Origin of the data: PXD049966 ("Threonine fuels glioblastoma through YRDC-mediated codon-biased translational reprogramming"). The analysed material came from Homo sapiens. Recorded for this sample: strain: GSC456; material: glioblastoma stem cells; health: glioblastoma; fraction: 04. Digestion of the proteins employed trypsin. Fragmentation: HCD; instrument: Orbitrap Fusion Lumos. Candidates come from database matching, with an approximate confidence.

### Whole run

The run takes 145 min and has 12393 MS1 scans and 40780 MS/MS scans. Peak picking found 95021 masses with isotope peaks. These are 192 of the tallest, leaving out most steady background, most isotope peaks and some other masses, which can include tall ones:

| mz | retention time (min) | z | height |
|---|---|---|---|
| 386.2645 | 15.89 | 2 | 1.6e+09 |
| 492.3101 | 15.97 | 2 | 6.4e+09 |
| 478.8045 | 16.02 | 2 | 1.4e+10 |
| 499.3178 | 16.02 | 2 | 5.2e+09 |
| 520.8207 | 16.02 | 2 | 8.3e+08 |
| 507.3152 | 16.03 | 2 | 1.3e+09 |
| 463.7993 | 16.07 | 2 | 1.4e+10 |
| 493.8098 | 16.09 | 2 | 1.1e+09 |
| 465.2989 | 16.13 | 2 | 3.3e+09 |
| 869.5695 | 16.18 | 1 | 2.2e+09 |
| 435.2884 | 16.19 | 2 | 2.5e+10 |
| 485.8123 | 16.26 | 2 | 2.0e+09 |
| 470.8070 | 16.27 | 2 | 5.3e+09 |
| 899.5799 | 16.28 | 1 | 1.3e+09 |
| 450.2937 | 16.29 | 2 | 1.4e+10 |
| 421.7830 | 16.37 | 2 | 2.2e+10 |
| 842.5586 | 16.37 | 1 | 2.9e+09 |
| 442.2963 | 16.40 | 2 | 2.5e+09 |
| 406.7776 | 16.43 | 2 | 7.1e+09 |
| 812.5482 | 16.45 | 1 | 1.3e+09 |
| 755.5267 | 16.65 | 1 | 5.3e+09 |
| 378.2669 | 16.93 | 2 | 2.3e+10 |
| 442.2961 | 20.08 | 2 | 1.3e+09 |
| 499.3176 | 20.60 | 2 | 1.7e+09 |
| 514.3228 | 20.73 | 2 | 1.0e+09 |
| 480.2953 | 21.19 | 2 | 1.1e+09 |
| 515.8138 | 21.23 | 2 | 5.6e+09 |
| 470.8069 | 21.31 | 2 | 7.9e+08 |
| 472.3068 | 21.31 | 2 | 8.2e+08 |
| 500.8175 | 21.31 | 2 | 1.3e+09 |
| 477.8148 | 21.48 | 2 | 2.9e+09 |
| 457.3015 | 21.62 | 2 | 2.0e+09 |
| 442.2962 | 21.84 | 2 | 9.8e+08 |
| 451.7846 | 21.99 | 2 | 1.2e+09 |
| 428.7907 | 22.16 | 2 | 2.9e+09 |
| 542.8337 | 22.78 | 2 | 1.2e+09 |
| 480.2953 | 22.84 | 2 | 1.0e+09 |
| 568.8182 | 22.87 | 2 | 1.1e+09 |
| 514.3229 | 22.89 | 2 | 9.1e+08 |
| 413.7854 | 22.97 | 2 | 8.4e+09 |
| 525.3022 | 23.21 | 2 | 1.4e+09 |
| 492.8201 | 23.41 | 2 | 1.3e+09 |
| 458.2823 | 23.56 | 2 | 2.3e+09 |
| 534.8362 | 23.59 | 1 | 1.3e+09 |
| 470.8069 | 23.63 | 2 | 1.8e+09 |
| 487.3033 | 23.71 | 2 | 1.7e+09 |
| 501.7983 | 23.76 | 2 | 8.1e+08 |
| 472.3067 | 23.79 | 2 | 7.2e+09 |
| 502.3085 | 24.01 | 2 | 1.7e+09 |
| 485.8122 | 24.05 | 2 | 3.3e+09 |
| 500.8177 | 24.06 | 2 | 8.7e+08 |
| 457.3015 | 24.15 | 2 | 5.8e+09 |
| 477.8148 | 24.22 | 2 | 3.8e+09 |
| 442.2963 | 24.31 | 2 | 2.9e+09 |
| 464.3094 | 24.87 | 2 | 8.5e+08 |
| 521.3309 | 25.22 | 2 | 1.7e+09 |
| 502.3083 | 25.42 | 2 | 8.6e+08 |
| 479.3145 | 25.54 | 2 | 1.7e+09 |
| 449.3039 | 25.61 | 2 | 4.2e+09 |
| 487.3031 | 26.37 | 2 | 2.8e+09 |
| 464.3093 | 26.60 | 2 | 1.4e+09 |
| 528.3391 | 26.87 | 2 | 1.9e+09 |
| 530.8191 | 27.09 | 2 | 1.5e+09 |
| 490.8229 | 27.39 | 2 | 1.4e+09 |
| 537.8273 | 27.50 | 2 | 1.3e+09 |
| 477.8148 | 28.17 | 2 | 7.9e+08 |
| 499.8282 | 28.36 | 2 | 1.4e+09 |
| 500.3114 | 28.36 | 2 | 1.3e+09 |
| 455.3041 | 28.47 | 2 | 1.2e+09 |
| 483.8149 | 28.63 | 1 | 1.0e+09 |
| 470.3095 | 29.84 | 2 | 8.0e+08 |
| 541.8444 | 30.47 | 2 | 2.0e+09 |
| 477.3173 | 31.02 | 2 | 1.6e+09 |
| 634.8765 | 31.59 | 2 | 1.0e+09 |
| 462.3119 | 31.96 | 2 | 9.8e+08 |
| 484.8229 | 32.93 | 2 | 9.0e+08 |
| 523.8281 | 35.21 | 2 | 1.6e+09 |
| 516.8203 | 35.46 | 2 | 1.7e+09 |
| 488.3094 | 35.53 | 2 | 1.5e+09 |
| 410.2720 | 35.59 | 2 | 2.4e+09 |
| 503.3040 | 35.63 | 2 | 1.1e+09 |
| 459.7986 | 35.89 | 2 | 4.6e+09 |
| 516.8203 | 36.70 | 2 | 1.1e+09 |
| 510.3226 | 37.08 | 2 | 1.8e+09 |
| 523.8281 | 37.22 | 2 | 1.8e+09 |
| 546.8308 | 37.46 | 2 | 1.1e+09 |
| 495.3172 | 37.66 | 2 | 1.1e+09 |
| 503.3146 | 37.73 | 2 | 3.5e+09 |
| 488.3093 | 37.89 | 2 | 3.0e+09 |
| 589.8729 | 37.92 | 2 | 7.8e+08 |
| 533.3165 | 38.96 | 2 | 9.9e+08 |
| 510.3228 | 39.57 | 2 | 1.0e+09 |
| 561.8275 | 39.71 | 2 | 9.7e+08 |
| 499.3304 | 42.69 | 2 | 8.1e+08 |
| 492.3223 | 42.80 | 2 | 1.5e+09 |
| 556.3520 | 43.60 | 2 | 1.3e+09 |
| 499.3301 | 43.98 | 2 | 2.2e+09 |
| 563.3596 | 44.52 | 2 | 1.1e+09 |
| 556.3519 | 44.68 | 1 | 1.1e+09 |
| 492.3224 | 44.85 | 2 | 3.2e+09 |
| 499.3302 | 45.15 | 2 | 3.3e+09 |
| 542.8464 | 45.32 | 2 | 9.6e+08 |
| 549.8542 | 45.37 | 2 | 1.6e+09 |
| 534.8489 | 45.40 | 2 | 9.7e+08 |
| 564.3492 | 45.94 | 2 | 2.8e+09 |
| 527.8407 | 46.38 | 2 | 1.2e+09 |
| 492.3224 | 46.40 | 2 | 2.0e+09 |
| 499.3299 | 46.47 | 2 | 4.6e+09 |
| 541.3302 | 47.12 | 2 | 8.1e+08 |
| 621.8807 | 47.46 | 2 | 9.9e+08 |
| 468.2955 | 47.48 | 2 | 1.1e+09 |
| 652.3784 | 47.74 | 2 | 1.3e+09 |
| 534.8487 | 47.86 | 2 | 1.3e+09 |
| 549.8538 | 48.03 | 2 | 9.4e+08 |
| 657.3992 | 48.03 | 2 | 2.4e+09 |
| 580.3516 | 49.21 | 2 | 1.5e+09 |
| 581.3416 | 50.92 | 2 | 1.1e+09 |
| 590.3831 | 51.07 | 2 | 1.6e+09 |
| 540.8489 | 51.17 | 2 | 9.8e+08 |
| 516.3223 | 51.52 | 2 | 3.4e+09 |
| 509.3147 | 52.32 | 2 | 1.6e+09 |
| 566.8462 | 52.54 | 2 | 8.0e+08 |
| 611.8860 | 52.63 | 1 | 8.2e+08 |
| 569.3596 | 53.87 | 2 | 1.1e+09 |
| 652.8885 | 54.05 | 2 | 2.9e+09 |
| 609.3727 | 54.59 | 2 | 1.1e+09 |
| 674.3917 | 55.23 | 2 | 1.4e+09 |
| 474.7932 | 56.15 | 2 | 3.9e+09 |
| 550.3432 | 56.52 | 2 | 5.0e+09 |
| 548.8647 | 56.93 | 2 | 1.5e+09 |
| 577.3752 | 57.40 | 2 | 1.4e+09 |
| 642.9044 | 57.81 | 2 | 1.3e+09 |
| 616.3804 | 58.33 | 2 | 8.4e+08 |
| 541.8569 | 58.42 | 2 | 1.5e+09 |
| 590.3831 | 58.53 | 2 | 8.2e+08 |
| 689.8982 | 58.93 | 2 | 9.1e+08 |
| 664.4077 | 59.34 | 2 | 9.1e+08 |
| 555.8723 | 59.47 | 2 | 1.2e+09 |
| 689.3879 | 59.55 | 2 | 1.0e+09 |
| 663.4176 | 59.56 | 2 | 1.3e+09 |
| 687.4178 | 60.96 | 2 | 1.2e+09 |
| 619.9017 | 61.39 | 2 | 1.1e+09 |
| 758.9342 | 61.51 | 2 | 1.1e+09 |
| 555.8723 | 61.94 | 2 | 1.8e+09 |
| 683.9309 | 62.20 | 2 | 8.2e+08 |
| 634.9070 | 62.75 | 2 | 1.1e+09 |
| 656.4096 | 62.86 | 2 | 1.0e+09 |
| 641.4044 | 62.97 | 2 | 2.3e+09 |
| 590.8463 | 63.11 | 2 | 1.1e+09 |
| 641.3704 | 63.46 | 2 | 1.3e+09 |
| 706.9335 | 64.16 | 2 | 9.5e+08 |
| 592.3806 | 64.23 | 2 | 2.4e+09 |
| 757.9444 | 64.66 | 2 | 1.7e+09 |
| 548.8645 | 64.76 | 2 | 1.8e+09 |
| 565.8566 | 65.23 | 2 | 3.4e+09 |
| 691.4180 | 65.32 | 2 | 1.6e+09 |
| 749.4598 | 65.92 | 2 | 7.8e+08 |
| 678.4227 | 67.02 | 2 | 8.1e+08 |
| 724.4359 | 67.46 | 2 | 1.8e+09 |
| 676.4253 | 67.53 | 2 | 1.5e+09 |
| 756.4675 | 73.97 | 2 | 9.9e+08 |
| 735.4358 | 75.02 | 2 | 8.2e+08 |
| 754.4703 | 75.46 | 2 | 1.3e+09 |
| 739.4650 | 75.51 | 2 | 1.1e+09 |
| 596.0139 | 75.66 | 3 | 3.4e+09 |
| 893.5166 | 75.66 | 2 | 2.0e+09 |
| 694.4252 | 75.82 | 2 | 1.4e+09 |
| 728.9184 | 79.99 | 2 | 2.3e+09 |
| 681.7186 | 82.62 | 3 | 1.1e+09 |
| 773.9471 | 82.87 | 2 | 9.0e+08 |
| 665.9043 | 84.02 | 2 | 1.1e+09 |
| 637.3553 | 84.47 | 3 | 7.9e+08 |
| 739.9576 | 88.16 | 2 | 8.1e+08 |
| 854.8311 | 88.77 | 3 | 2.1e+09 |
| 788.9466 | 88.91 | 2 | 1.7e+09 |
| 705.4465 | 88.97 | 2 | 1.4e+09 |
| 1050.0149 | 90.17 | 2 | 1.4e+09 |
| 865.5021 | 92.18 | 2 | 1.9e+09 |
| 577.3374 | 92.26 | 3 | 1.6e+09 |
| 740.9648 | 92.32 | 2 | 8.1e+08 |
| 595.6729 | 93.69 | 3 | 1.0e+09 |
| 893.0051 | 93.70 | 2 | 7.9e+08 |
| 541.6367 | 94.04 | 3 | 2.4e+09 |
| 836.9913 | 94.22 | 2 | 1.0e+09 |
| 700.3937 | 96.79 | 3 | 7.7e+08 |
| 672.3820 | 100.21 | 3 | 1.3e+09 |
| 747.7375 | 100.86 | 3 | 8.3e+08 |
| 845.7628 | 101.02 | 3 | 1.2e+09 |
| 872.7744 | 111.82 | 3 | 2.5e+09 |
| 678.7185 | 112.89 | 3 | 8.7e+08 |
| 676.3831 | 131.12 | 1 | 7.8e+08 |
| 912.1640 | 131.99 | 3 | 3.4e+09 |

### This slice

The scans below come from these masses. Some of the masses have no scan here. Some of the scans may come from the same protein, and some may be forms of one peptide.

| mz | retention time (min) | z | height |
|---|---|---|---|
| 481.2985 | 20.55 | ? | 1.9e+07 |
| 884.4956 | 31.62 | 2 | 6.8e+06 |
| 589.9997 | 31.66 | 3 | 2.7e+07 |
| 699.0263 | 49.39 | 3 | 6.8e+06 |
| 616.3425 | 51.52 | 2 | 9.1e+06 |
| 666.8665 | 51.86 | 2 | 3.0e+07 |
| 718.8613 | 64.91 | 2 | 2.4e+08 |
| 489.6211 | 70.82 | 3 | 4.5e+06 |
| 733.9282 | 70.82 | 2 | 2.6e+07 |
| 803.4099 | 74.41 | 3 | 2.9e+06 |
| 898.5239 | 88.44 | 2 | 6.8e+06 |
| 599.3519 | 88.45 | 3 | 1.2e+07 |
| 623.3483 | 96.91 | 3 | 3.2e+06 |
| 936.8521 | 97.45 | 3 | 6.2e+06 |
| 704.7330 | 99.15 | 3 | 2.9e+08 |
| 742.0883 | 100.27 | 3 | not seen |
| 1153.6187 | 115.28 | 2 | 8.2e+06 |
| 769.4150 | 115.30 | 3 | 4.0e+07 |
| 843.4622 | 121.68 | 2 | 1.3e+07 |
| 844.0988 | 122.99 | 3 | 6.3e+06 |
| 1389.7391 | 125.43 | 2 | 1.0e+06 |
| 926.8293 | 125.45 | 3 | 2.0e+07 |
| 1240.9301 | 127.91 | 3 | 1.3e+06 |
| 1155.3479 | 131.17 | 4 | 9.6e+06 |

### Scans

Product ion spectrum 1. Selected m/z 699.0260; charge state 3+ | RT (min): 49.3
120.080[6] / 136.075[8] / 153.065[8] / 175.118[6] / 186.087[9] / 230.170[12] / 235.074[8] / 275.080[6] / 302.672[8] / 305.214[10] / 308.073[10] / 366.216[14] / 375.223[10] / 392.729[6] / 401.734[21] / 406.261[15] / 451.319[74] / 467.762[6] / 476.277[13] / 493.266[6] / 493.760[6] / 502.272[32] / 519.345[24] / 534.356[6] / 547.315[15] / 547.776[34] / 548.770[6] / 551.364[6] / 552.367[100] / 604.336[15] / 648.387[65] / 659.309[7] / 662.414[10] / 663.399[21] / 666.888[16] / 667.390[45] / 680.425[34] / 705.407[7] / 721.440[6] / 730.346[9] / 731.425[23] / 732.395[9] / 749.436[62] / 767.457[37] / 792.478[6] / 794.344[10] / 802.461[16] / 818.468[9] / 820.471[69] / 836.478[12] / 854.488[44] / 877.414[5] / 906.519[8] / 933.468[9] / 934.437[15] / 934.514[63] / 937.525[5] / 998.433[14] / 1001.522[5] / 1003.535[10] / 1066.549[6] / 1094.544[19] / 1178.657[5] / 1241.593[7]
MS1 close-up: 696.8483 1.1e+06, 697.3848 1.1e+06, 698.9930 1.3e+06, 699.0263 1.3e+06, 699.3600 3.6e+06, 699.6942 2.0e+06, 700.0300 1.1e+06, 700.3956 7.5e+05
Peptide candidates:
#1 [TMTpro]-TLETANC[Carbamidomethyl]M[Oxidation]SSQTK[TMTpro] [secure]
From: Carnitine O-palmitoyltransferase 1, liver isoform (CPT1A, P50416)
Fragment ions:
- y1 +K[TMTpro], 451.319
- y2 +T, 552.367
- y3 +Q, 680.425
- y4 +S, 767.457
- y5 +S, 854.488
- y6 +M[Oxidation], 1001.522
- b1 +[TMTpro]-T, 406.261
- b2 +L, 519.345
- b3 +E, 648.387
- b4 +T, 749.436
- b5 +A, 820.471
- b6 +N, 934.514
- b7 +C[Carbamidomethyl], 1094.544
- y2-H2O, 534.356
- y3-H2O, 662.414
- y3-NH3, 663.399
- y4-H2O^2, 375.223
- y5-H2O, 836.478
- y6-CH4SO, 937.525
- b4-H2O, 731.425
- b5-H2O, 802.461
- a4, 721.440
- a5, 792.478
- a6, 906.519
- a7, 1066.549
- internal AN, 186.087
- internal M[Oxidation]S, 235.074
- internal NC[Carbamidomethyl], 275.080
- internal C[Carbamidomethyl]M[Oxidation], 308.073
- intact tag, 305.214
Probably mixed in: [TMTpro]-GNAGQSNYGFANSAM[Oxidation]ER [z=3] - y1 175.118, b2 476.277, b3 547.315, b4 604.336, b5 732.395, y7 794.344, b7 933.468, y9 998.433

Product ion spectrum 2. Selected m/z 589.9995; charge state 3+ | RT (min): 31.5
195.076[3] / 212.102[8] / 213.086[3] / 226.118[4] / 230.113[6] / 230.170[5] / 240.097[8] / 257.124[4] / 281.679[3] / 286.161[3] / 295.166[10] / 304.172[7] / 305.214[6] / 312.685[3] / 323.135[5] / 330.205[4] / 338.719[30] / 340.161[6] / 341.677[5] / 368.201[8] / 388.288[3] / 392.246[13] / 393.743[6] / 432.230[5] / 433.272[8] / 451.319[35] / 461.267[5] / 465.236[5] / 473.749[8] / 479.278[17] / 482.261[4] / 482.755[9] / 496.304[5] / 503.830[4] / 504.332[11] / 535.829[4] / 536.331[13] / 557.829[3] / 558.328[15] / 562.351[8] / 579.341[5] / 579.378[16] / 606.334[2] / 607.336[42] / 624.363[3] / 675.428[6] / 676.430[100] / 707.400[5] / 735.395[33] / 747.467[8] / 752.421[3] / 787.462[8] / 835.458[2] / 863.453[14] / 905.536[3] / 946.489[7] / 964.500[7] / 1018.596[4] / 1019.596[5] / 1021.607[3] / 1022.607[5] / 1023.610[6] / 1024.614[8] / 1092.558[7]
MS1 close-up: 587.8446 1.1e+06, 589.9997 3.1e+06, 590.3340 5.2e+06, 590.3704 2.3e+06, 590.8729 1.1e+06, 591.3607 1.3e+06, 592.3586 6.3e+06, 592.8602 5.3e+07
Peptide candidates:
#1 [TMTpro]-SSQQQTQPQK[TMTpro] [secure]
From: Cell division cycle and apoptosis regulator protein 1 (CCAR1, Q8IX12)
Fragment ions:
- y1 +K[TMTpro], 451.319
- y2 +Q, 579.378
- y3 +P, 676.430
- y3^2, 338.719
- y5 +TQ, 905.536
- b1 +[TMTpro]-S, 392.246
- b2 +S, 479.278
- b3 +Q, 607.336
- b4 +Q, 735.395
- b5 +Q, 863.453
- b6 +T, 964.500
- b7 +Q, 1092.558
- y2-NH3, 562.351
- y2-NH3^2, 281.679
- y3-NH3^2, 330.205
- y4-NH3, 787.462
- b2-H2O, 461.267
- b6-H2O, 946.489
- a3, 579.341
- a4, 707.400
- a5, 835.458
- internal QT-H2O, 212.102
- internal QP, 226.118
- internal QT, 230.113
- internal QQ, 257.124
- intact tag, 305.214

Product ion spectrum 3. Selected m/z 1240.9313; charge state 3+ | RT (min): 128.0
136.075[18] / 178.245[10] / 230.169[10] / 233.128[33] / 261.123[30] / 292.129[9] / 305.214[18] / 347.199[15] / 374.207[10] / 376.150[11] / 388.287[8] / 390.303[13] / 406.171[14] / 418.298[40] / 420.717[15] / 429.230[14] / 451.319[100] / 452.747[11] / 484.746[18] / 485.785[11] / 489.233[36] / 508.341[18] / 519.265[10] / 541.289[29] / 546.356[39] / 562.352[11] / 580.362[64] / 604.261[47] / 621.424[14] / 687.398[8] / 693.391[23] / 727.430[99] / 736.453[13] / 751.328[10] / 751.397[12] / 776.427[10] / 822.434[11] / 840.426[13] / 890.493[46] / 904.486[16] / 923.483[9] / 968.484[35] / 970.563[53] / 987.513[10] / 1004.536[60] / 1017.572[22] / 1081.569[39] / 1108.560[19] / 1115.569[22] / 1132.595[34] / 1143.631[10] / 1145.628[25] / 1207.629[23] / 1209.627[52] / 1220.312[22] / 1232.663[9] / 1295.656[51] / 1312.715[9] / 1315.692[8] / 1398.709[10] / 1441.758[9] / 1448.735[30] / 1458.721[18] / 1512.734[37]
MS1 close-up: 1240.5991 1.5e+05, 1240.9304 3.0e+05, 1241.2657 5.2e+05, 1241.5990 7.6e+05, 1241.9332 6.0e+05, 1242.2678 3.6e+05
Peptide candidates:
#1 [TMTpro]-IQM[Oxidation]M[Oxidation]QLQSTDPYLDDFYYQNYFEK[TMTpro] [secure]
From: Protein PAT1 homolog 1 (PATL1, Q86TB9)
Fragment ions:
- y1 +K[TMTpro], 451.319
- y2 +E, 580.362
- y3 +F, 727.430
- y4 +Y, 890.493
- y5 +N, 1004.536
- y6 +Q, 1132.595
- y7 +Y, 1295.656
- y8 +Y, 1458.721
- b1 +[TMTpro]-I, 418.298
- b2 +Q, 546.356
- b3 +M[Oxidation], 693.391
- b4 +M[Oxidation], 840.426
- b5 +Q, 968.484
- b6 +L, 1081.569
- b7 +Q, 1209.627
- b10 +STD, 1512.734
- y2-H2O, 562.352
- y5-NH3, 987.513
- y6-NH3, 1115.569
- b4-CH4SO, 776.427
- b5-CH4SO, 904.486
- b6-CH4SO, 1017.572
- b7-CH4SO, 1145.628
- b8-CH4SO, 1232.663
- b10-CH4SO, 1448.735
- a1, 390.303
- internal PY-CO, 233.128
- internal PY, 261.123
- internal YQ, 292.129
- internal PYL, 374.207
- internal DPY, 376.150
- internal YQN, 406.171
- internal DPYL, 489.233
- internal PYLDD, 604.261
- internal PYLDDF, 751.328
- imm. Y, 136.075
- intact tag, 305.214

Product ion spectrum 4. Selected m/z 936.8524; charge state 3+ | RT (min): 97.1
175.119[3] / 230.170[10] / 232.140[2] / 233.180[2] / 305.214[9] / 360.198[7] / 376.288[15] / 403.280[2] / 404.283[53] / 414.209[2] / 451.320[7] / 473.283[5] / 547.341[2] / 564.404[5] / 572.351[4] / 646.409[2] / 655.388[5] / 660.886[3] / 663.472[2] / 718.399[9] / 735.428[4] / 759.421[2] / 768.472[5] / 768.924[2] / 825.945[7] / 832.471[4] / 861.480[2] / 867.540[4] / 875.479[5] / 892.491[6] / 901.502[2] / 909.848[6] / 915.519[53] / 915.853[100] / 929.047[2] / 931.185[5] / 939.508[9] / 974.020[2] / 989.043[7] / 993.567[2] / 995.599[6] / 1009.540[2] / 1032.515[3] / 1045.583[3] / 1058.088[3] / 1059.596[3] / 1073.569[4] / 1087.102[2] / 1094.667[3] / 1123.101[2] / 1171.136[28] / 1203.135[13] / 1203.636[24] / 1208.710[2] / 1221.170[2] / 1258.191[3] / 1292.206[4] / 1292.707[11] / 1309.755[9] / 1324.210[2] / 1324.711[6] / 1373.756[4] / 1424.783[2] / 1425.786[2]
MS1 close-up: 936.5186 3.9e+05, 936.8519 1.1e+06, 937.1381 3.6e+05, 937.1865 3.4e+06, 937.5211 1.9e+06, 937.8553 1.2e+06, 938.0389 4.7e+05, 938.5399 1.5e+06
Peptide candidates:
#1 [TMTpro]-VPEEEK[TMTpro]DTNVQVLM[Oxidation]VLGAGR [secure]
From: Protein arginine N-methyltransferase 5 (PRMT5, O14744)
Fragment ions:
- y1 +R, 175.119
- y2 +G, 232.140
- y4 +GA, 360.198
- y5 +L, 473.283
- y6 +V, 572.351
- y8 +LM[Oxidation], 832.471
- y10 +QV, 1059.596
- y13 +TNV, 1373.756
- y19^2, 1203.135
- b1 +[TMTpro]-V, 404.283
- b4 +PEE, 759.421
- b6^2 +EK[TMTpro], 660.886
- b7^2 +D, 718.399
- b8^2 +T, 768.924
- b9^2 +N, 825.945
- b10^2 +V, 875.479
- b11^2 +Q, 939.508
- b12^2 +V, 989.043
- b13^2 +L, 1045.583
- y7-CH4SO, 655.388
- y8-CH4SO, 768.472
- y9-CH4SO, 867.540
- y10-CH4SO, 995.599
- y11-CH4SO, 1094.667
- y12-CH4SO, 1208.710
- y13-CH4SO, 1309.755
- y14-CH4SO, 1424.783
- y19-CH4SO^2, 1171.136
- a1, 376.288
- p-CH4SO^3, 915.519
- p-NH3^3, 931.185
- internal PEEEK[TMTpro]D, 1032.515
- intact tag, 305.214
- p-CH4SO^3+i, 915.853
- y19^2+i, 1203.636
- y14-CH4SO+i, 1425.786

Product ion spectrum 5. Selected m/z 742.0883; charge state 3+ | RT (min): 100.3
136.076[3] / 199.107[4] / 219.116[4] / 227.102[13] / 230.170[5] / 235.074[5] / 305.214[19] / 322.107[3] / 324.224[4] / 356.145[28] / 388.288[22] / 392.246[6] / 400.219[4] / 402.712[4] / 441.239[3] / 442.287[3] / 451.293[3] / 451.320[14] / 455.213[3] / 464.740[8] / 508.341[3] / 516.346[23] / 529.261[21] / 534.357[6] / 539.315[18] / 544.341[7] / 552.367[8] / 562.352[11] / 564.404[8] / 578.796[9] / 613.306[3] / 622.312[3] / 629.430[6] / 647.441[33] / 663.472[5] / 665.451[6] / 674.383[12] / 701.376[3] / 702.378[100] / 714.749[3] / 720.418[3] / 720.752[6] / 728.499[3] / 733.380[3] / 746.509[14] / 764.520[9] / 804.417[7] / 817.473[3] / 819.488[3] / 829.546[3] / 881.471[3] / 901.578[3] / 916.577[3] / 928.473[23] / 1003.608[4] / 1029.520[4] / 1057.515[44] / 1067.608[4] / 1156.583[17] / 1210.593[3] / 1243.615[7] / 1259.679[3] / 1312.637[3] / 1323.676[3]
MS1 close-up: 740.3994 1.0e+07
Peptide candidates:
#1 [TMTpro]-NLSTVM[Oxidation]DEIHTVLK[TMTpro] [probable]
From: Cell division cycle and apoptosis regulator protein 1 (CCAR1, Q8IX12)
Fragment ions:
- y1 +K[TMTpro], 451.320
- y2 +L, 564.404
- y3 +V, 663.472
- y4 +T, 764.520
- y5 +H, 901.578
- y5^2, 451.293
- b4, 720.418
- b5 +V, 819.488
- b8 +M[Oxidation]DE, 1210.593
- b9 +I, 1323.676
- y4-H2O, 746.509
- y5-H2O^2, 442.287
- b9-CH4SO, 1259.679
- p-CH4SO^3, 720.752
- intact tag, 305.214

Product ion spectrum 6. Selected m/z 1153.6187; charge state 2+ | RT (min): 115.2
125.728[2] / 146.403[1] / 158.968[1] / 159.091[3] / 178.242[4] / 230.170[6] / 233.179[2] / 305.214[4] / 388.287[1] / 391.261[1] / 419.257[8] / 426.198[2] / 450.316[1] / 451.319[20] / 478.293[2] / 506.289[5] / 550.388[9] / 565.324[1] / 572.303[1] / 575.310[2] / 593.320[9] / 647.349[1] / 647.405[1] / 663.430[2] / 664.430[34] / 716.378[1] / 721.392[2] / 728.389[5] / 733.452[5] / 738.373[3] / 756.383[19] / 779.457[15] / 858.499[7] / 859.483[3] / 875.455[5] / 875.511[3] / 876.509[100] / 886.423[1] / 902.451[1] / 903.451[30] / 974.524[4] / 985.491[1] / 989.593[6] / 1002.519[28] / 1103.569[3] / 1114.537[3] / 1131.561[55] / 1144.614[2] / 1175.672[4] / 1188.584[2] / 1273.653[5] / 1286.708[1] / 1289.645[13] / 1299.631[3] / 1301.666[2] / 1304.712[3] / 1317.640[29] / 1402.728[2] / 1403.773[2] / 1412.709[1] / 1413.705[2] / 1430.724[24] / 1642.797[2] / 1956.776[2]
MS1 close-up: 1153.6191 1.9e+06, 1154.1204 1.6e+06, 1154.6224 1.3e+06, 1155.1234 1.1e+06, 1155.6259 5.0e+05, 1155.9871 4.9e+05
Peptide candidates:
#1 [TMTpro]-NSSYFVEWIPN[Deamidated]NVK[TMTpro] [secure]
From: Tubulin beta chain (TUBB, P07437) (or a close relative)
Fragment ions:
- y1 +K[TMTpro], 451.319
- y2 +V, 550.388
- y3 +N, 664.430
- y4 +N[Deamidated], 779.457
- y5 +P, 876.509
- y6 +I, 989.593
- y7 +W, 1175.672
- y8 +E, 1304.712
- y9 +V, 1403.773
- b1 +[TMTpro]-N, 419.257
- b2 +S, 506.289
- b3 +S, 593.320
- b4 +Y, 756.383
- b5 +F, 903.451
- b6 +V, 1002.519
- b7 +E, 1131.561
- b8 +W, 1317.640
- b9 +I, 1430.724
- b11 +PN[Deamidated], 1642.797
- y3-NH3, 647.405
- y5-NH3, 859.483
- y8-H2O, 1286.708
- b3-H2O, 575.310
- b4-H2O, 738.373
- b5-NH3, 886.423
- b6-NH3, 985.491
- b7-NH3, 1114.537
- b8-H2O, 1299.631
- b9-H2O, 1412.709
- b9-NH3, 1413.705
- a1, 391.261
- a2, 478.293
- a3, 565.324
- a4, 728.389
- a5, 875.455
- a6, 974.524
- a7, 1103.569
- a8, 1289.645
- a9, 1402.728
- p-H2O^2, 1144.614
- internal PN[Deamidated]NV, 426.198
- imm. W, 159.091
- intact tag, 305.214

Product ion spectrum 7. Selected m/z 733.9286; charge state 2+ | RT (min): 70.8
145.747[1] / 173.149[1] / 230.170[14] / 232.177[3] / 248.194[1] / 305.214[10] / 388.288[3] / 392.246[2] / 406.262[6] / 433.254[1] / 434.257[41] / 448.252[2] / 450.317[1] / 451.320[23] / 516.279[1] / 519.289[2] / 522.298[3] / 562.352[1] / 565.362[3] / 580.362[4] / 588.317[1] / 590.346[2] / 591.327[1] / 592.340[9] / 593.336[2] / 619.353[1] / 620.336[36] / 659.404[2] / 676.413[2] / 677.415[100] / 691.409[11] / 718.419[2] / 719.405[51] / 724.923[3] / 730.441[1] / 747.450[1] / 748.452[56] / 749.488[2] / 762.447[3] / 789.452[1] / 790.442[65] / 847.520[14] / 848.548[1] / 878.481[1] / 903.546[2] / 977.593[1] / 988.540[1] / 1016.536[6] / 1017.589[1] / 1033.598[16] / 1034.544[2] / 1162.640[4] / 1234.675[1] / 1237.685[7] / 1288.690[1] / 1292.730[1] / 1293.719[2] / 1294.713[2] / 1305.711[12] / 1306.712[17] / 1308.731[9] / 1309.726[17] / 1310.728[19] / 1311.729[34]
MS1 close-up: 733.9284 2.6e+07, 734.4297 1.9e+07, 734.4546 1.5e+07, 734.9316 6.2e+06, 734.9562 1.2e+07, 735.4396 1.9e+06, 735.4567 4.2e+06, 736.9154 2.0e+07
Peptide candidates:
#1 [TMTpro]-EWVAPEK[TMTpro] [secure]
From: Protein arginine N-methyltransferase 5 (PRMT5, O14744)
Fragment ions:
- y1 +K[TMTpro], 451.320
- y2 +E, 580.362
- y3 +P, 677.415
- y4 +A, 748.452
- y5 +V, 847.520
- y6 +W, 1033.598
- b1 +[TMTpro]-E, 434.257
- b2 +W, 620.336
- b3 +V, 719.405
- b4 +A, 790.442
- b6 +PE, 1016.536
- y2-H2O, 562.352
- y3-H2O, 659.404
- y4-H2O, 730.441
- a1, 406.262
- a2, 592.340
- a3, 691.409
- a4, 762.447
- a6, 988.540
- p-H2O^2, 724.923
- intact tag, 305.214

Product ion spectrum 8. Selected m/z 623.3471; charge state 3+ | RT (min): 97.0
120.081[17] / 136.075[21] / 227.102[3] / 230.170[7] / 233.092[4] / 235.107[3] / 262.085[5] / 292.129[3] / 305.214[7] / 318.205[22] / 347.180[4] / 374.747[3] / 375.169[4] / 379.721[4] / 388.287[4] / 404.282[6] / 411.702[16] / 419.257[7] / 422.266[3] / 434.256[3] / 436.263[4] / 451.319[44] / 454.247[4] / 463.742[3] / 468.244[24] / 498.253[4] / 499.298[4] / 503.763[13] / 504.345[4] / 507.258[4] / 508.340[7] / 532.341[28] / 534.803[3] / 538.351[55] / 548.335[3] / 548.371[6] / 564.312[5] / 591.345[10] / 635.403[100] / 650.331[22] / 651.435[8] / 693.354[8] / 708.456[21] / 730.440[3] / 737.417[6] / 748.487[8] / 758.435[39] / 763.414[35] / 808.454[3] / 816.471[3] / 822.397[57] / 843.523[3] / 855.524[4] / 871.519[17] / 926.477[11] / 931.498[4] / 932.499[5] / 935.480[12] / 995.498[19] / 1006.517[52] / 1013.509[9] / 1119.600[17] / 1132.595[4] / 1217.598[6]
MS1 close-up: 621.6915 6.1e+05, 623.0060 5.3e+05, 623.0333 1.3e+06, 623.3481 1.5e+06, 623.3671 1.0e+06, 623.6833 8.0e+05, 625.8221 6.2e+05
Peptide candidates: no confident match

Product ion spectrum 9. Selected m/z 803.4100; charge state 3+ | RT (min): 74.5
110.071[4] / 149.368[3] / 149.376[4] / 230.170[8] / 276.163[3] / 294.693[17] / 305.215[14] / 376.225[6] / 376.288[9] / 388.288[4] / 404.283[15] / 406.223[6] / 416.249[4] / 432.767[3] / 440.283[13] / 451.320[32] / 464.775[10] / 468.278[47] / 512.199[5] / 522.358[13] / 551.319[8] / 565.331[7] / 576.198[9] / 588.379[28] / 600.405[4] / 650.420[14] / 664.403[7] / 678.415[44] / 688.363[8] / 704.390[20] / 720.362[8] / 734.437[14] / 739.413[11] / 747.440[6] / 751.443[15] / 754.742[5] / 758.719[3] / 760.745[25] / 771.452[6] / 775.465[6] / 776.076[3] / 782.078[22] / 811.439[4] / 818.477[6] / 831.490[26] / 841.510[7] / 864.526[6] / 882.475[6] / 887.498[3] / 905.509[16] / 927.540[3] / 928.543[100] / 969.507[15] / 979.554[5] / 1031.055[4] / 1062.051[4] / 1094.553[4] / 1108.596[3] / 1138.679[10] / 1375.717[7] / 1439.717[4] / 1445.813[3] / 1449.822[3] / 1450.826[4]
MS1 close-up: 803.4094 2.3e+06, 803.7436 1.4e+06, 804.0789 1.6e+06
Peptide candidates:
#1 [TMTpro]-VMLM[Dioxidation]ASPSM[Oxidation]EDLYHK[TMTpro] [uncertain]
#2 [TMTpro]-VM[Dioxidation]LMASPSM[Oxidation]EDLYHK[TMTpro] [uncertain]
From: Cell division cycle and apoptosis regulator protein 1 (CCAR1, Q8IX12)
Fragment ions (top candidate):
- y1 +K[TMTpro], 451.320
- y2 +H, 588.379
- y2^2, 294.693
- y3 +Y, 751.443
- y3^2, 376.225
- y4 +L, 864.526
- y4^2, 432.767
- y5 +D, 979.554
- y6 +E, 1108.596
- y9 +PSM[Oxidation], 1439.717
- y9^2, 720.362
- b1 +[TMTpro]-V, 404.283
- b4 +MLM[Dioxidation], 811.439
- b5 +A, 882.475
- b6 +S, 969.507
- y9-CH4SO, 1375.717
- y9-CH4SO^2, 688.363
- a1, 376.288
- p-CH4SO^3, 782.078
- internal PSM[Oxidation]ED, 576.198
- imm. H, 110.071
- intact tag, 305.215

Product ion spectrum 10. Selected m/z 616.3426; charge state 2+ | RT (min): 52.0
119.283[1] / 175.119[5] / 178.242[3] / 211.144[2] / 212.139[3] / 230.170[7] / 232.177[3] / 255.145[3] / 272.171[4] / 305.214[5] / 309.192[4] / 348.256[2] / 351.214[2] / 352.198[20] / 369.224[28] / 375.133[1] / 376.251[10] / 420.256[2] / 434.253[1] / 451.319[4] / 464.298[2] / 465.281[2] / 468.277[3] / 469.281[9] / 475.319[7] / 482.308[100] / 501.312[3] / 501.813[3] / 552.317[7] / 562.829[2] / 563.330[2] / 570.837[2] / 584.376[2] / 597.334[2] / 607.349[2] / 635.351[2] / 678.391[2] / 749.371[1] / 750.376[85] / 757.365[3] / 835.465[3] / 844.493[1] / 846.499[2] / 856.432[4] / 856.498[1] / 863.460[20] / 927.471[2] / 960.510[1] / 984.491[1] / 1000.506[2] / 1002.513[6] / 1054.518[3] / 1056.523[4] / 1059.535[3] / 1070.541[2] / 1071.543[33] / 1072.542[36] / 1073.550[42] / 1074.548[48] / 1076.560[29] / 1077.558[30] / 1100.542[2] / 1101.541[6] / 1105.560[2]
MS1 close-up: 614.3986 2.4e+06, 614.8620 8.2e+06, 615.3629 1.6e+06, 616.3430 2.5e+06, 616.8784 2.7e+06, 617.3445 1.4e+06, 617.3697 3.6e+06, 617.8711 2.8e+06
Peptide candidates:
#1 [TMTpro]-AVC[Carbamidomethyl]DIPPR [secure]
From: Tubulin beta chain (TUBB, P07437) (or a close relative)
Fragment ions:
- y1 +R, 175.119
- y2 +P, 272.171
- y3 +P, 369.224
- y4 +I, 482.308
- y5 +D, 597.334
- y6 +C[Carbamidomethyl], 757.365
- y7 +V, 856.432
- b1 +[TMTpro]-A, 376.251
- b2 +V, 475.319
- b3 +C[Carbamidomethyl], 635.351
- b4 +D, 750.376
- b5 +I, 863.460
- b6 +P, 960.510
- y2-NH3, 255.145
- y3-H2O, 351.214
- y3-NH3, 352.198
- y4-H2O, 464.298
- y4-NH3, 465.281
- a1, 348.256
- a5, 835.465
- internal IP, 211.144
- internal VC[Carbamidomethyl]D, 375.133
- intact tag, 305.214

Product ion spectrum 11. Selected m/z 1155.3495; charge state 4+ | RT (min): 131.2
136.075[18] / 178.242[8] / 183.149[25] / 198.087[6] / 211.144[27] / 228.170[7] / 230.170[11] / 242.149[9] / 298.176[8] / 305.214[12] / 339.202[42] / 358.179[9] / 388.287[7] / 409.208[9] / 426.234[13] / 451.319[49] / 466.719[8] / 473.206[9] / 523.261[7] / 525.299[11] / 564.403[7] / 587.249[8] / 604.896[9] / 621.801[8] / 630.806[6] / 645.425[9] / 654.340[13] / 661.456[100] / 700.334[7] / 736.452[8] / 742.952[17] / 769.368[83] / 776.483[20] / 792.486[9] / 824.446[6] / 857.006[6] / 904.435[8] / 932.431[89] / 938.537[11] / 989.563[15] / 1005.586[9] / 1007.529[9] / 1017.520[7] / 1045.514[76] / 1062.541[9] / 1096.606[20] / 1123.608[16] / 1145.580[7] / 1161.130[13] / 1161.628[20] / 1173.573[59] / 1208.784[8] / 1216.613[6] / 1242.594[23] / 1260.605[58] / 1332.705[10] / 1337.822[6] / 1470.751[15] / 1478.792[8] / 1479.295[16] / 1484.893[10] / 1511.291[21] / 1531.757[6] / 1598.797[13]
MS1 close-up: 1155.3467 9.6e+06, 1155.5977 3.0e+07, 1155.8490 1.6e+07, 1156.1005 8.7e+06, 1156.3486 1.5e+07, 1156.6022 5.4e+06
Peptide candidates:
#1 [TMTpro]-GYEDYLQSPLQPLM[Oxidation]DNLESQTYEVFEK[TMTpro]DPIK[TMTpro] [secure]
From: Protein arginine N-methyltransferase 5 (PRMT5, O14744)
Fragment ions:
- y1 +K[TMTpro], 451.319
- y2 +I, 564.403
- y3 +P, 661.456
- y4 +D, 776.483
- y5 +K[TMTpro], 1208.784
- y5^2, 604.896
- y6 +E, 1337.822
- y7 +F, 1484.893
- y7^2, 742.952
- y8^2 +V, 792.486
- y9^2 +E, 857.006
- y10^2 +Y, 938.537
- y13^2 +SQT, 1096.606
- y14^2 +E, 1161.130
- y20^3, 1007.529
- b2 +[TMTpro]-GY, 525.299
- b3 +E, 654.340
- b4 +D, 769.368
- b5 +Y, 932.431
- b6 +L, 1045.514
- b7 +Q, 1173.573
- b8 +S, 1260.605
- b10 +PL, 1470.751
- b11 +Q, 1598.797
- b8-H2O, 1242.594
- a5, 904.435
- a6, 1017.520
- a7, 1145.580
- internal PL-CO, 183.149
- internal PL, 211.144
- internal LQ, 242.149
- internal SPL, 298.176
- internal PLQ, 339.202
- internal PLM[Oxidation], 358.179
- internal LQSP, 426.234
- internal PLM[Oxidation]D, 473.206
- internal PLM[Oxidation]DN, 587.249
- internal PLM[Oxidation]DNL, 700.334
- internal FEK[TMTpro]D, 824.446
- imm. Y, 136.075
- intact tag, 305.214
- y14^2+i, 1161.628

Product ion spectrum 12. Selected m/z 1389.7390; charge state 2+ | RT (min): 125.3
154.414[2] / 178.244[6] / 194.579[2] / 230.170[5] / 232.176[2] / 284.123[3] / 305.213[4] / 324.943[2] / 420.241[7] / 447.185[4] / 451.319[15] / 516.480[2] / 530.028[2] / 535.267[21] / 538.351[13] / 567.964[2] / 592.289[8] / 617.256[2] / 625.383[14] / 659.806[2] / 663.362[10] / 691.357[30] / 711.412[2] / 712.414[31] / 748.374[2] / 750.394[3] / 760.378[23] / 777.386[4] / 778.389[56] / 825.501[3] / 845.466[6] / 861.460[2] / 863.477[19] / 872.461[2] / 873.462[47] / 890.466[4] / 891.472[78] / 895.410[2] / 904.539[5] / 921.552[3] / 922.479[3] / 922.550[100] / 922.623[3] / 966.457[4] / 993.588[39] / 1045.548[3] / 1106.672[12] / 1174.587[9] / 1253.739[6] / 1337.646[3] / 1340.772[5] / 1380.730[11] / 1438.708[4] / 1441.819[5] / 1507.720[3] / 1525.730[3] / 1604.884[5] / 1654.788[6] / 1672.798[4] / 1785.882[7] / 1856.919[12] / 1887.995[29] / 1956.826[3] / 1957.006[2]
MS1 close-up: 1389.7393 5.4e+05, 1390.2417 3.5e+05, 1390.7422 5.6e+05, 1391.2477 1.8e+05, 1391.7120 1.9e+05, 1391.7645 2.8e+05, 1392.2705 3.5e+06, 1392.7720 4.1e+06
Peptide candidates:
#1 [TMTpro]-DDGVSIPGEYTSFLAPISSSK[TMTpro] [secure]
From: Protein arginine N-methyltransferase 5 (PRMT5, O14744)
Fragment ions:
- y1 +K[TMTpro], 451.319
- y2 +S, 538.351
- y3 +S, 625.383
- y4 +S, 712.414
- y5 +I, 825.501
- y6 +P, 922.550
- y7 +A, 993.588
- y8 +L, 1106.672
- y9 +F, 1253.739
- y10 +S, 1340.772
- y11 +T, 1441.819
- y12 +Y, 1604.884
- y15 +PGE, 1887.995
- b1 +[TMTpro]-D, 420.241
- b2 +D, 535.267
- b3 +G, 592.289
- b4 +V, 691.357
- b5 +S, 778.389
- b6 +I, 891.472
- b8 +PG, 1045.548
- b9 +E, 1174.587
- b10 +Y, 1337.646
- b11 +T, 1438.708
- b12 +S, 1525.730
- b13 +F, 1672.798
- b14 +L, 1785.882
- b15 +A, 1856.919
- y6-H2O, 904.539
- b5-H2O, 760.378
- b6-H2O, 873.462
- b12-H2O, 1507.720
- b13-H2O, 1654.788
- a4, 663.362
- a5, 750.394
- a6, 863.477
- p-H2O^2, 1380.730
- internal PGE, 284.123
- internal PGEY, 447.185
- intact tag, 305.213

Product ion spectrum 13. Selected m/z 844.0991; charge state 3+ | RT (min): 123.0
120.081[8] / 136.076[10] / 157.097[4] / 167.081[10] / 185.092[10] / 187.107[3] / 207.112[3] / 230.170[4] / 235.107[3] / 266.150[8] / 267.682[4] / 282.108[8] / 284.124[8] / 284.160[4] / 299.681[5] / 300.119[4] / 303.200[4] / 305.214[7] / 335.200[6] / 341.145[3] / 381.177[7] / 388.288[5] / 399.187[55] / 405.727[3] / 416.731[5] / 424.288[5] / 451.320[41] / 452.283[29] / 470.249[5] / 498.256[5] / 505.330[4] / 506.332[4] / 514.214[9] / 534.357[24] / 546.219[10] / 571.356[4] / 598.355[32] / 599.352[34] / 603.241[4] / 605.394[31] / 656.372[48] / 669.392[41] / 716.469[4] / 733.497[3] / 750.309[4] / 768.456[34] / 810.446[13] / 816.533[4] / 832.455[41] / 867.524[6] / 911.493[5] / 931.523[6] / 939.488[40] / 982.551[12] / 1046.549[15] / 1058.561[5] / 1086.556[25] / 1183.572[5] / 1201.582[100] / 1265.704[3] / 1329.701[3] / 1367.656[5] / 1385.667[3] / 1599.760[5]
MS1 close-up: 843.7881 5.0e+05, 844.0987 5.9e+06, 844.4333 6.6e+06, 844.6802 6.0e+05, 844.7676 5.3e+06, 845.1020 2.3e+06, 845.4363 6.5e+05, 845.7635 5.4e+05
Peptide candidates:
#1 [TMTpro]-FFGPGEFDPSVDVYAM[Oxidation]K[TMTpro] [secure]
From: Phosphatidylinositol 5-phosphate 4-kinase type-2 beta (PIP4K2B, P78356)
Fragment ions:
- y1 +K[TMTpro], 451.320
- y2 +M[Oxidation], 598.355
- y2^2, 299.681
- y3 +A, 669.392
- y3^2, 335.200
- y4 +Y, 832.455
- y4^2, 416.731
- y5 +V, 931.523
- y6 +D, 1046.549
- y9 +PSV, 1329.701
- b1 +[TMTpro]-F, 452.283
- b2 +F, 599.352
- b3 +G, 656.372
- b5 +PG, 810.446
- b6 +E, 939.488
- b7 +F, 1086.556
- b8 +D, 1201.582
- b10 +PS, 1385.667
- b12 +VD, 1599.760
- y2-CH4SO, 534.357
- y2-CH4SO^2, 267.682
- y3-CH4SO, 605.394
- y3-CH4SO^2, 303.200
- y4-CH4SO, 768.456
- y5-CH4SO, 867.524
- y6-CH4SO, 982.551
- y9-CH4SO, 1265.704
- b8-H2O, 1183.572
- b10-H2O, 1367.656
- a1, 424.288
- a2, 571.356
- a6, 911.493
- a7, 1058.561
- internal PS-CO, 157.097
- internal PS-H2O, 167.081
- internal PS, 185.092
- internal SV, 187.107
- internal YA-CO, 207.112
- internal YA, 235.107
- internal PSV-H2O, 266.150
- internal DPS-H2O, 282.108
- internal PGE, 284.124
- internal PSV, 284.160
- internal DPS, 300.119
- internal GPGE, 341.145
- internal DPSV, 399.187
- internal PSVDV, 498.256
- internal PGEFD, 546.219
- imm. F, 120.081
- imm. Y, 136.076
- intact tag, 305.214

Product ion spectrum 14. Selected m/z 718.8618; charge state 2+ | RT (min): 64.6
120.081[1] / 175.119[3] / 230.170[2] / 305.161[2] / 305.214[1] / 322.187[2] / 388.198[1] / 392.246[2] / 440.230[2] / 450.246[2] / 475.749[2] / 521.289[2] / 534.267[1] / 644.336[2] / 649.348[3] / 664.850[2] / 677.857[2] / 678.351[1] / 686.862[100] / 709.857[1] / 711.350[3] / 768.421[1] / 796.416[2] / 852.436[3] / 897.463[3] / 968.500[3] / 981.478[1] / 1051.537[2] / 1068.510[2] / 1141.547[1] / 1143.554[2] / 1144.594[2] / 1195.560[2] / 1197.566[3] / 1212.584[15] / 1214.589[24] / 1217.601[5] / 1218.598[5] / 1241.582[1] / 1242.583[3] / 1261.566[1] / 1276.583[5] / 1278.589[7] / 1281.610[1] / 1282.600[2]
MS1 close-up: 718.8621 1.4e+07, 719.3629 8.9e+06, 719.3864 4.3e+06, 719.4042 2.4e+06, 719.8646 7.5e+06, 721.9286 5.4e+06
Peptide candidates:
#1 [TMTpro]-SEQFTAM[Oxidation]FR [probable]
From: Tubulin beta chain (TUBB, P07437) (or a close relative)
Fragment ions:
- y1 +R, 175.119
- y2 +F, 322.187
- b1 +[TMTpro]-S, 392.246
- b2 +E, 521.289
- b3 +Q, 649.348
- b4 +F, 796.416
- b5 +T, 897.463
- b6 +A, 968.500
- y2-NH3, 305.161
- y7-CH4SO, 852.436
- y8-CH4SO, 981.478
- b7-CH4SO, 1051.537
- a4, 768.421
- p-CH4SO^2, 686.862
- p-H2O^2, 709.857
- imm. F, 120.081
- intact tag, 305.214

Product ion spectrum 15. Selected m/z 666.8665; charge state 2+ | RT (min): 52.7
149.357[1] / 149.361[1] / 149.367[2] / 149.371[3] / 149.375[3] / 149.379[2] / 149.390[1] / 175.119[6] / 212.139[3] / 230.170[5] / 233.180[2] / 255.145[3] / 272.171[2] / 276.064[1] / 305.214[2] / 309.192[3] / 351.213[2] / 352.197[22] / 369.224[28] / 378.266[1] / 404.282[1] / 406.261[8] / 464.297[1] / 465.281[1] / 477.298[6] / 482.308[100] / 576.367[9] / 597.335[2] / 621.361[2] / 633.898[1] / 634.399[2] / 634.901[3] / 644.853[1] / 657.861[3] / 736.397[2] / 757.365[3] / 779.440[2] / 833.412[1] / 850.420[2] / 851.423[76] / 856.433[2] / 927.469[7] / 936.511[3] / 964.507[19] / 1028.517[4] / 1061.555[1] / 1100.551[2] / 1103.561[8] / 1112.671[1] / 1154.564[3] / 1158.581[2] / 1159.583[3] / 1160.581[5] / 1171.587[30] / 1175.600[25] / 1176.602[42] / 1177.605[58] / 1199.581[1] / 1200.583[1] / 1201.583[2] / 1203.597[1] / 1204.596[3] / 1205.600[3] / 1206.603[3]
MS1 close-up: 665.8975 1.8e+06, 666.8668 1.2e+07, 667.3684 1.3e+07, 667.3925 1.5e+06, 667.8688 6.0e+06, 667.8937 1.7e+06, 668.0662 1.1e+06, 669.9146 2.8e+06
Relative to scan 10, this peptide measures about 101.05 Da heavier. The peaks in common include scan 10's y1, y2, y3, y4, y5, y6 and y7. Shifted by that mass: that scan's b1 to 477.298 (b2 here), b2 to 576.367 (b3 here), b3 to 736.397 (b4 here), b4 to 851.423 (b5 here), b5 to 964.507 (b6 here).
Peptide candidates:
#1 [TMTpro]-TAVC[Carbamidomethyl]DIPPR [secure]
From: Tubulin beta chain (TUBB, P07437) (or a close relative)
Fragment ions:
- y1 +R, 175.119
- y2 +P, 272.171
- y3 +P, 369.224
- y4 +I, 482.308
- y5 +D, 597.335
- y6 +C[Carbamidomethyl], 757.365
- y7 +V, 856.433
- y8 +A, 927.469
- b1 +[TMTpro]-T, 406.261
- b2 +A, 477.298
- b3 +V, 576.367
- b4 +C[Carbamidomethyl], 736.397
- b5 +D, 851.423
- b6 +I, 964.507
- b7 +P, 1061.555
- y2-NH3, 255.145
- y3-H2O, 351.213
- y3-NH3, 352.197
- y4-H2O, 464.297
- y4-NH3, 465.281
- b5-H2O, 833.412
- a1, 378.266
- a6, 936.511
- p-H2O^2, 657.861
- internal C[Carbamidomethyl]D, 276.064
- intact tag, 305.214

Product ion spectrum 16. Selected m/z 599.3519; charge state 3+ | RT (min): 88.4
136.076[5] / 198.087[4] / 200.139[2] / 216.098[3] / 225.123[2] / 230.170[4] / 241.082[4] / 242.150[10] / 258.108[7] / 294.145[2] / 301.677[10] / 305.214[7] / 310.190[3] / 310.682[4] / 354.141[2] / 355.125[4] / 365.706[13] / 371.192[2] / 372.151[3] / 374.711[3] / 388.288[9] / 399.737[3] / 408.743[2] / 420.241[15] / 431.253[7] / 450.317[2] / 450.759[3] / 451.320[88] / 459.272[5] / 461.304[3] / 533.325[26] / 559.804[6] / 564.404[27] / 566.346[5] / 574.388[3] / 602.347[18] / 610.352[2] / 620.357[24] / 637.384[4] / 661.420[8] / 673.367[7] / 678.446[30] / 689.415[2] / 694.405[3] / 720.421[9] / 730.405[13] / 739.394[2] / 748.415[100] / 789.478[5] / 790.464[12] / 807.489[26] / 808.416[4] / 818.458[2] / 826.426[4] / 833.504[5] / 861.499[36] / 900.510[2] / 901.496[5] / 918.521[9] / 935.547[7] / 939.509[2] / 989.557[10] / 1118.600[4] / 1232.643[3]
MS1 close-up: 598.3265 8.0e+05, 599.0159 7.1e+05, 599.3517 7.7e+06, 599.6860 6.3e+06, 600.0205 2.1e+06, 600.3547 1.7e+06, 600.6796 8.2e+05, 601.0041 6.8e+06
Peptide candidates:
#1 [TMTpro]-DLSQLQENLK[TMTpro] [secure]
From: Cell division cycle and apoptosis regulator protein 1 (CCAR1, Q8IX12)
Fragment ions:
- y1 +K[TMTpro], 451.320
- y2 +L, 564.404
- y3 +N, 678.446
- y4 +E, 807.489
- y5 +Q, 935.547
- b1 +[TMTpro]-D, 420.241
- b2 +L, 533.325
- b3 +S, 620.357
- b4 +Q, 748.415
- b5 +L, 861.499
- b6 +Q, 989.557
- b7 +E, 1118.600
- b8 +N, 1232.643
- y3-NH3, 661.420
- y4-H2O, 789.478
- y4-NH3, 790.464
- y5-NH3, 918.521
- y5-H2O^2, 459.272
- b3-H2O, 602.347
- b4-H2O, 730.405
- a4, 720.421
- a5, 833.504
- internal SQ-H2O, 198.087
- internal SQ, 216.098
- internal QL, 242.150
- internal QE, 258.108
- internal QEN-H2O, 354.141
- internal LQE, 371.192
- internal QEN, 372.151
- intact tag, 305.214

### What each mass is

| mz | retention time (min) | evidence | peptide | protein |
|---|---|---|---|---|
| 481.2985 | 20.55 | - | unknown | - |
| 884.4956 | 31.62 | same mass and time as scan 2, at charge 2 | [TMTpro]-SSQQQTQPQK[TMTpro] | CCAR1 |
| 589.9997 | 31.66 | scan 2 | [TMTpro]-SSQQQTQPQK[TMTpro] | CCAR1 |
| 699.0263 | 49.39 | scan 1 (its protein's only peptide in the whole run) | [TMTpro]-TLETANC[Carbamidomethyl]M[Oxidation]SSQTK[TMTpro] | CPT1A (rests on one peptide) |
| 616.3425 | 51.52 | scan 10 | [TMTpro]-AVC[Carbamidomethyl]DIPPR | TUBB (or a close relative) |
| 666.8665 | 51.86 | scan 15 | [TMTpro]-TAVC[Carbamidomethyl]DIPPR | TUBB (or a close relative) |
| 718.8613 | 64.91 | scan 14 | [TMTpro]-SEQFTAM[Oxidation]FR | TUBB (or a close relative) |
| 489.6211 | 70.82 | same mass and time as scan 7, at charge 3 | [TMTpro]-EWVAPEK[TMTpro] | PRMT5 |
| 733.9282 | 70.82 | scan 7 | [TMTpro]-EWVAPEK[TMTpro] | PRMT5 |
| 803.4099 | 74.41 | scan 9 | [TMTpro]-VMLM[Dioxidation]ASPSM[Oxidation]EDLYHK[TMTpro] (site uncertain) | CCAR1 |
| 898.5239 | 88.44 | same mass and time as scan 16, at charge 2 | [TMTpro]-DLSQLQENLK[TMTpro] | CCAR1 |
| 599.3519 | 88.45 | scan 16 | [TMTpro]-DLSQLQENLK[TMTpro] | CCAR1 |
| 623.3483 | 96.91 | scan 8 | unknown | - |
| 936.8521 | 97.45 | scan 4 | [TMTpro]-VPEEEK[TMTpro]DTNVQVLM[Oxidation]VLGAGR | PRMT5 |
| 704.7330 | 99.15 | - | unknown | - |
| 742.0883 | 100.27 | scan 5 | [TMTpro]-NLSTVM[Oxidation]DEIHTVLK[TMTpro] | CCAR1 |
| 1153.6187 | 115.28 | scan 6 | [TMTpro]-NSSYFVEWIPN[Deamidated]NVK[TMTpro] | TUBB (or a close relative) |
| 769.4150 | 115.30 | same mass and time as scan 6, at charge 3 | [TMTpro]-NSSYFVEWIPN[Deamidated]NVK[TMTpro] | TUBB (or a close relative) |
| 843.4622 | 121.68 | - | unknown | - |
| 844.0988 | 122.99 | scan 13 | [TMTpro]-FFGPGEFDPSVDVYAM[Oxidation]K[TMTpro] | PIP4K2B |
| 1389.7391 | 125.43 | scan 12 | [TMTpro]-DDGVSIPGEYTSFLAPISSSK[TMTpro] | PRMT5 |
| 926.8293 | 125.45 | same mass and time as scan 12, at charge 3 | [TMTpro]-DDGVSIPGEYTSFLAPISSSK[TMTpro] | PRMT5 |
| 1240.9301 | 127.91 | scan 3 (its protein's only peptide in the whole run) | [TMTpro]-IQM[Oxidation]M[Oxidation]QLQSTDPYLDDFYYQNYFEK[TMTpro] | PATL1 (rests on one peptide) |
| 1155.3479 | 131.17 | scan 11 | [TMTpro]-GYEDYLQSPLQPLM[Oxidation]DNLESQTYEVFEK[TMTpro]DPIK[TMTpro] | PRMT5 |

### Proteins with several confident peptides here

- Scans 2, 5, 9 and 16: 4 peptides of Cell division cycle and apoptosis regulator protein 1 (CCAR1, Q8IX12). These scans cover residues 137-146, 449-463, 1089-1098 and 1117-1130 of its 1150 residues.
- Scans 4, 7, 11 and 12: 4 peptides of Protein arginine N-methyltransferase 5 (PRMT5, O14744). These scans cover residues 303-333, 349-368, 422-428 and 459-479 of its 637 residues.
- Scans 6, 10, 14 and 15: 4 peptides of Tubulin beta chain (TUBB, P07437). These scans cover residues 337-359 and 382-390 of its 444 residues. Each could also come from a close relative.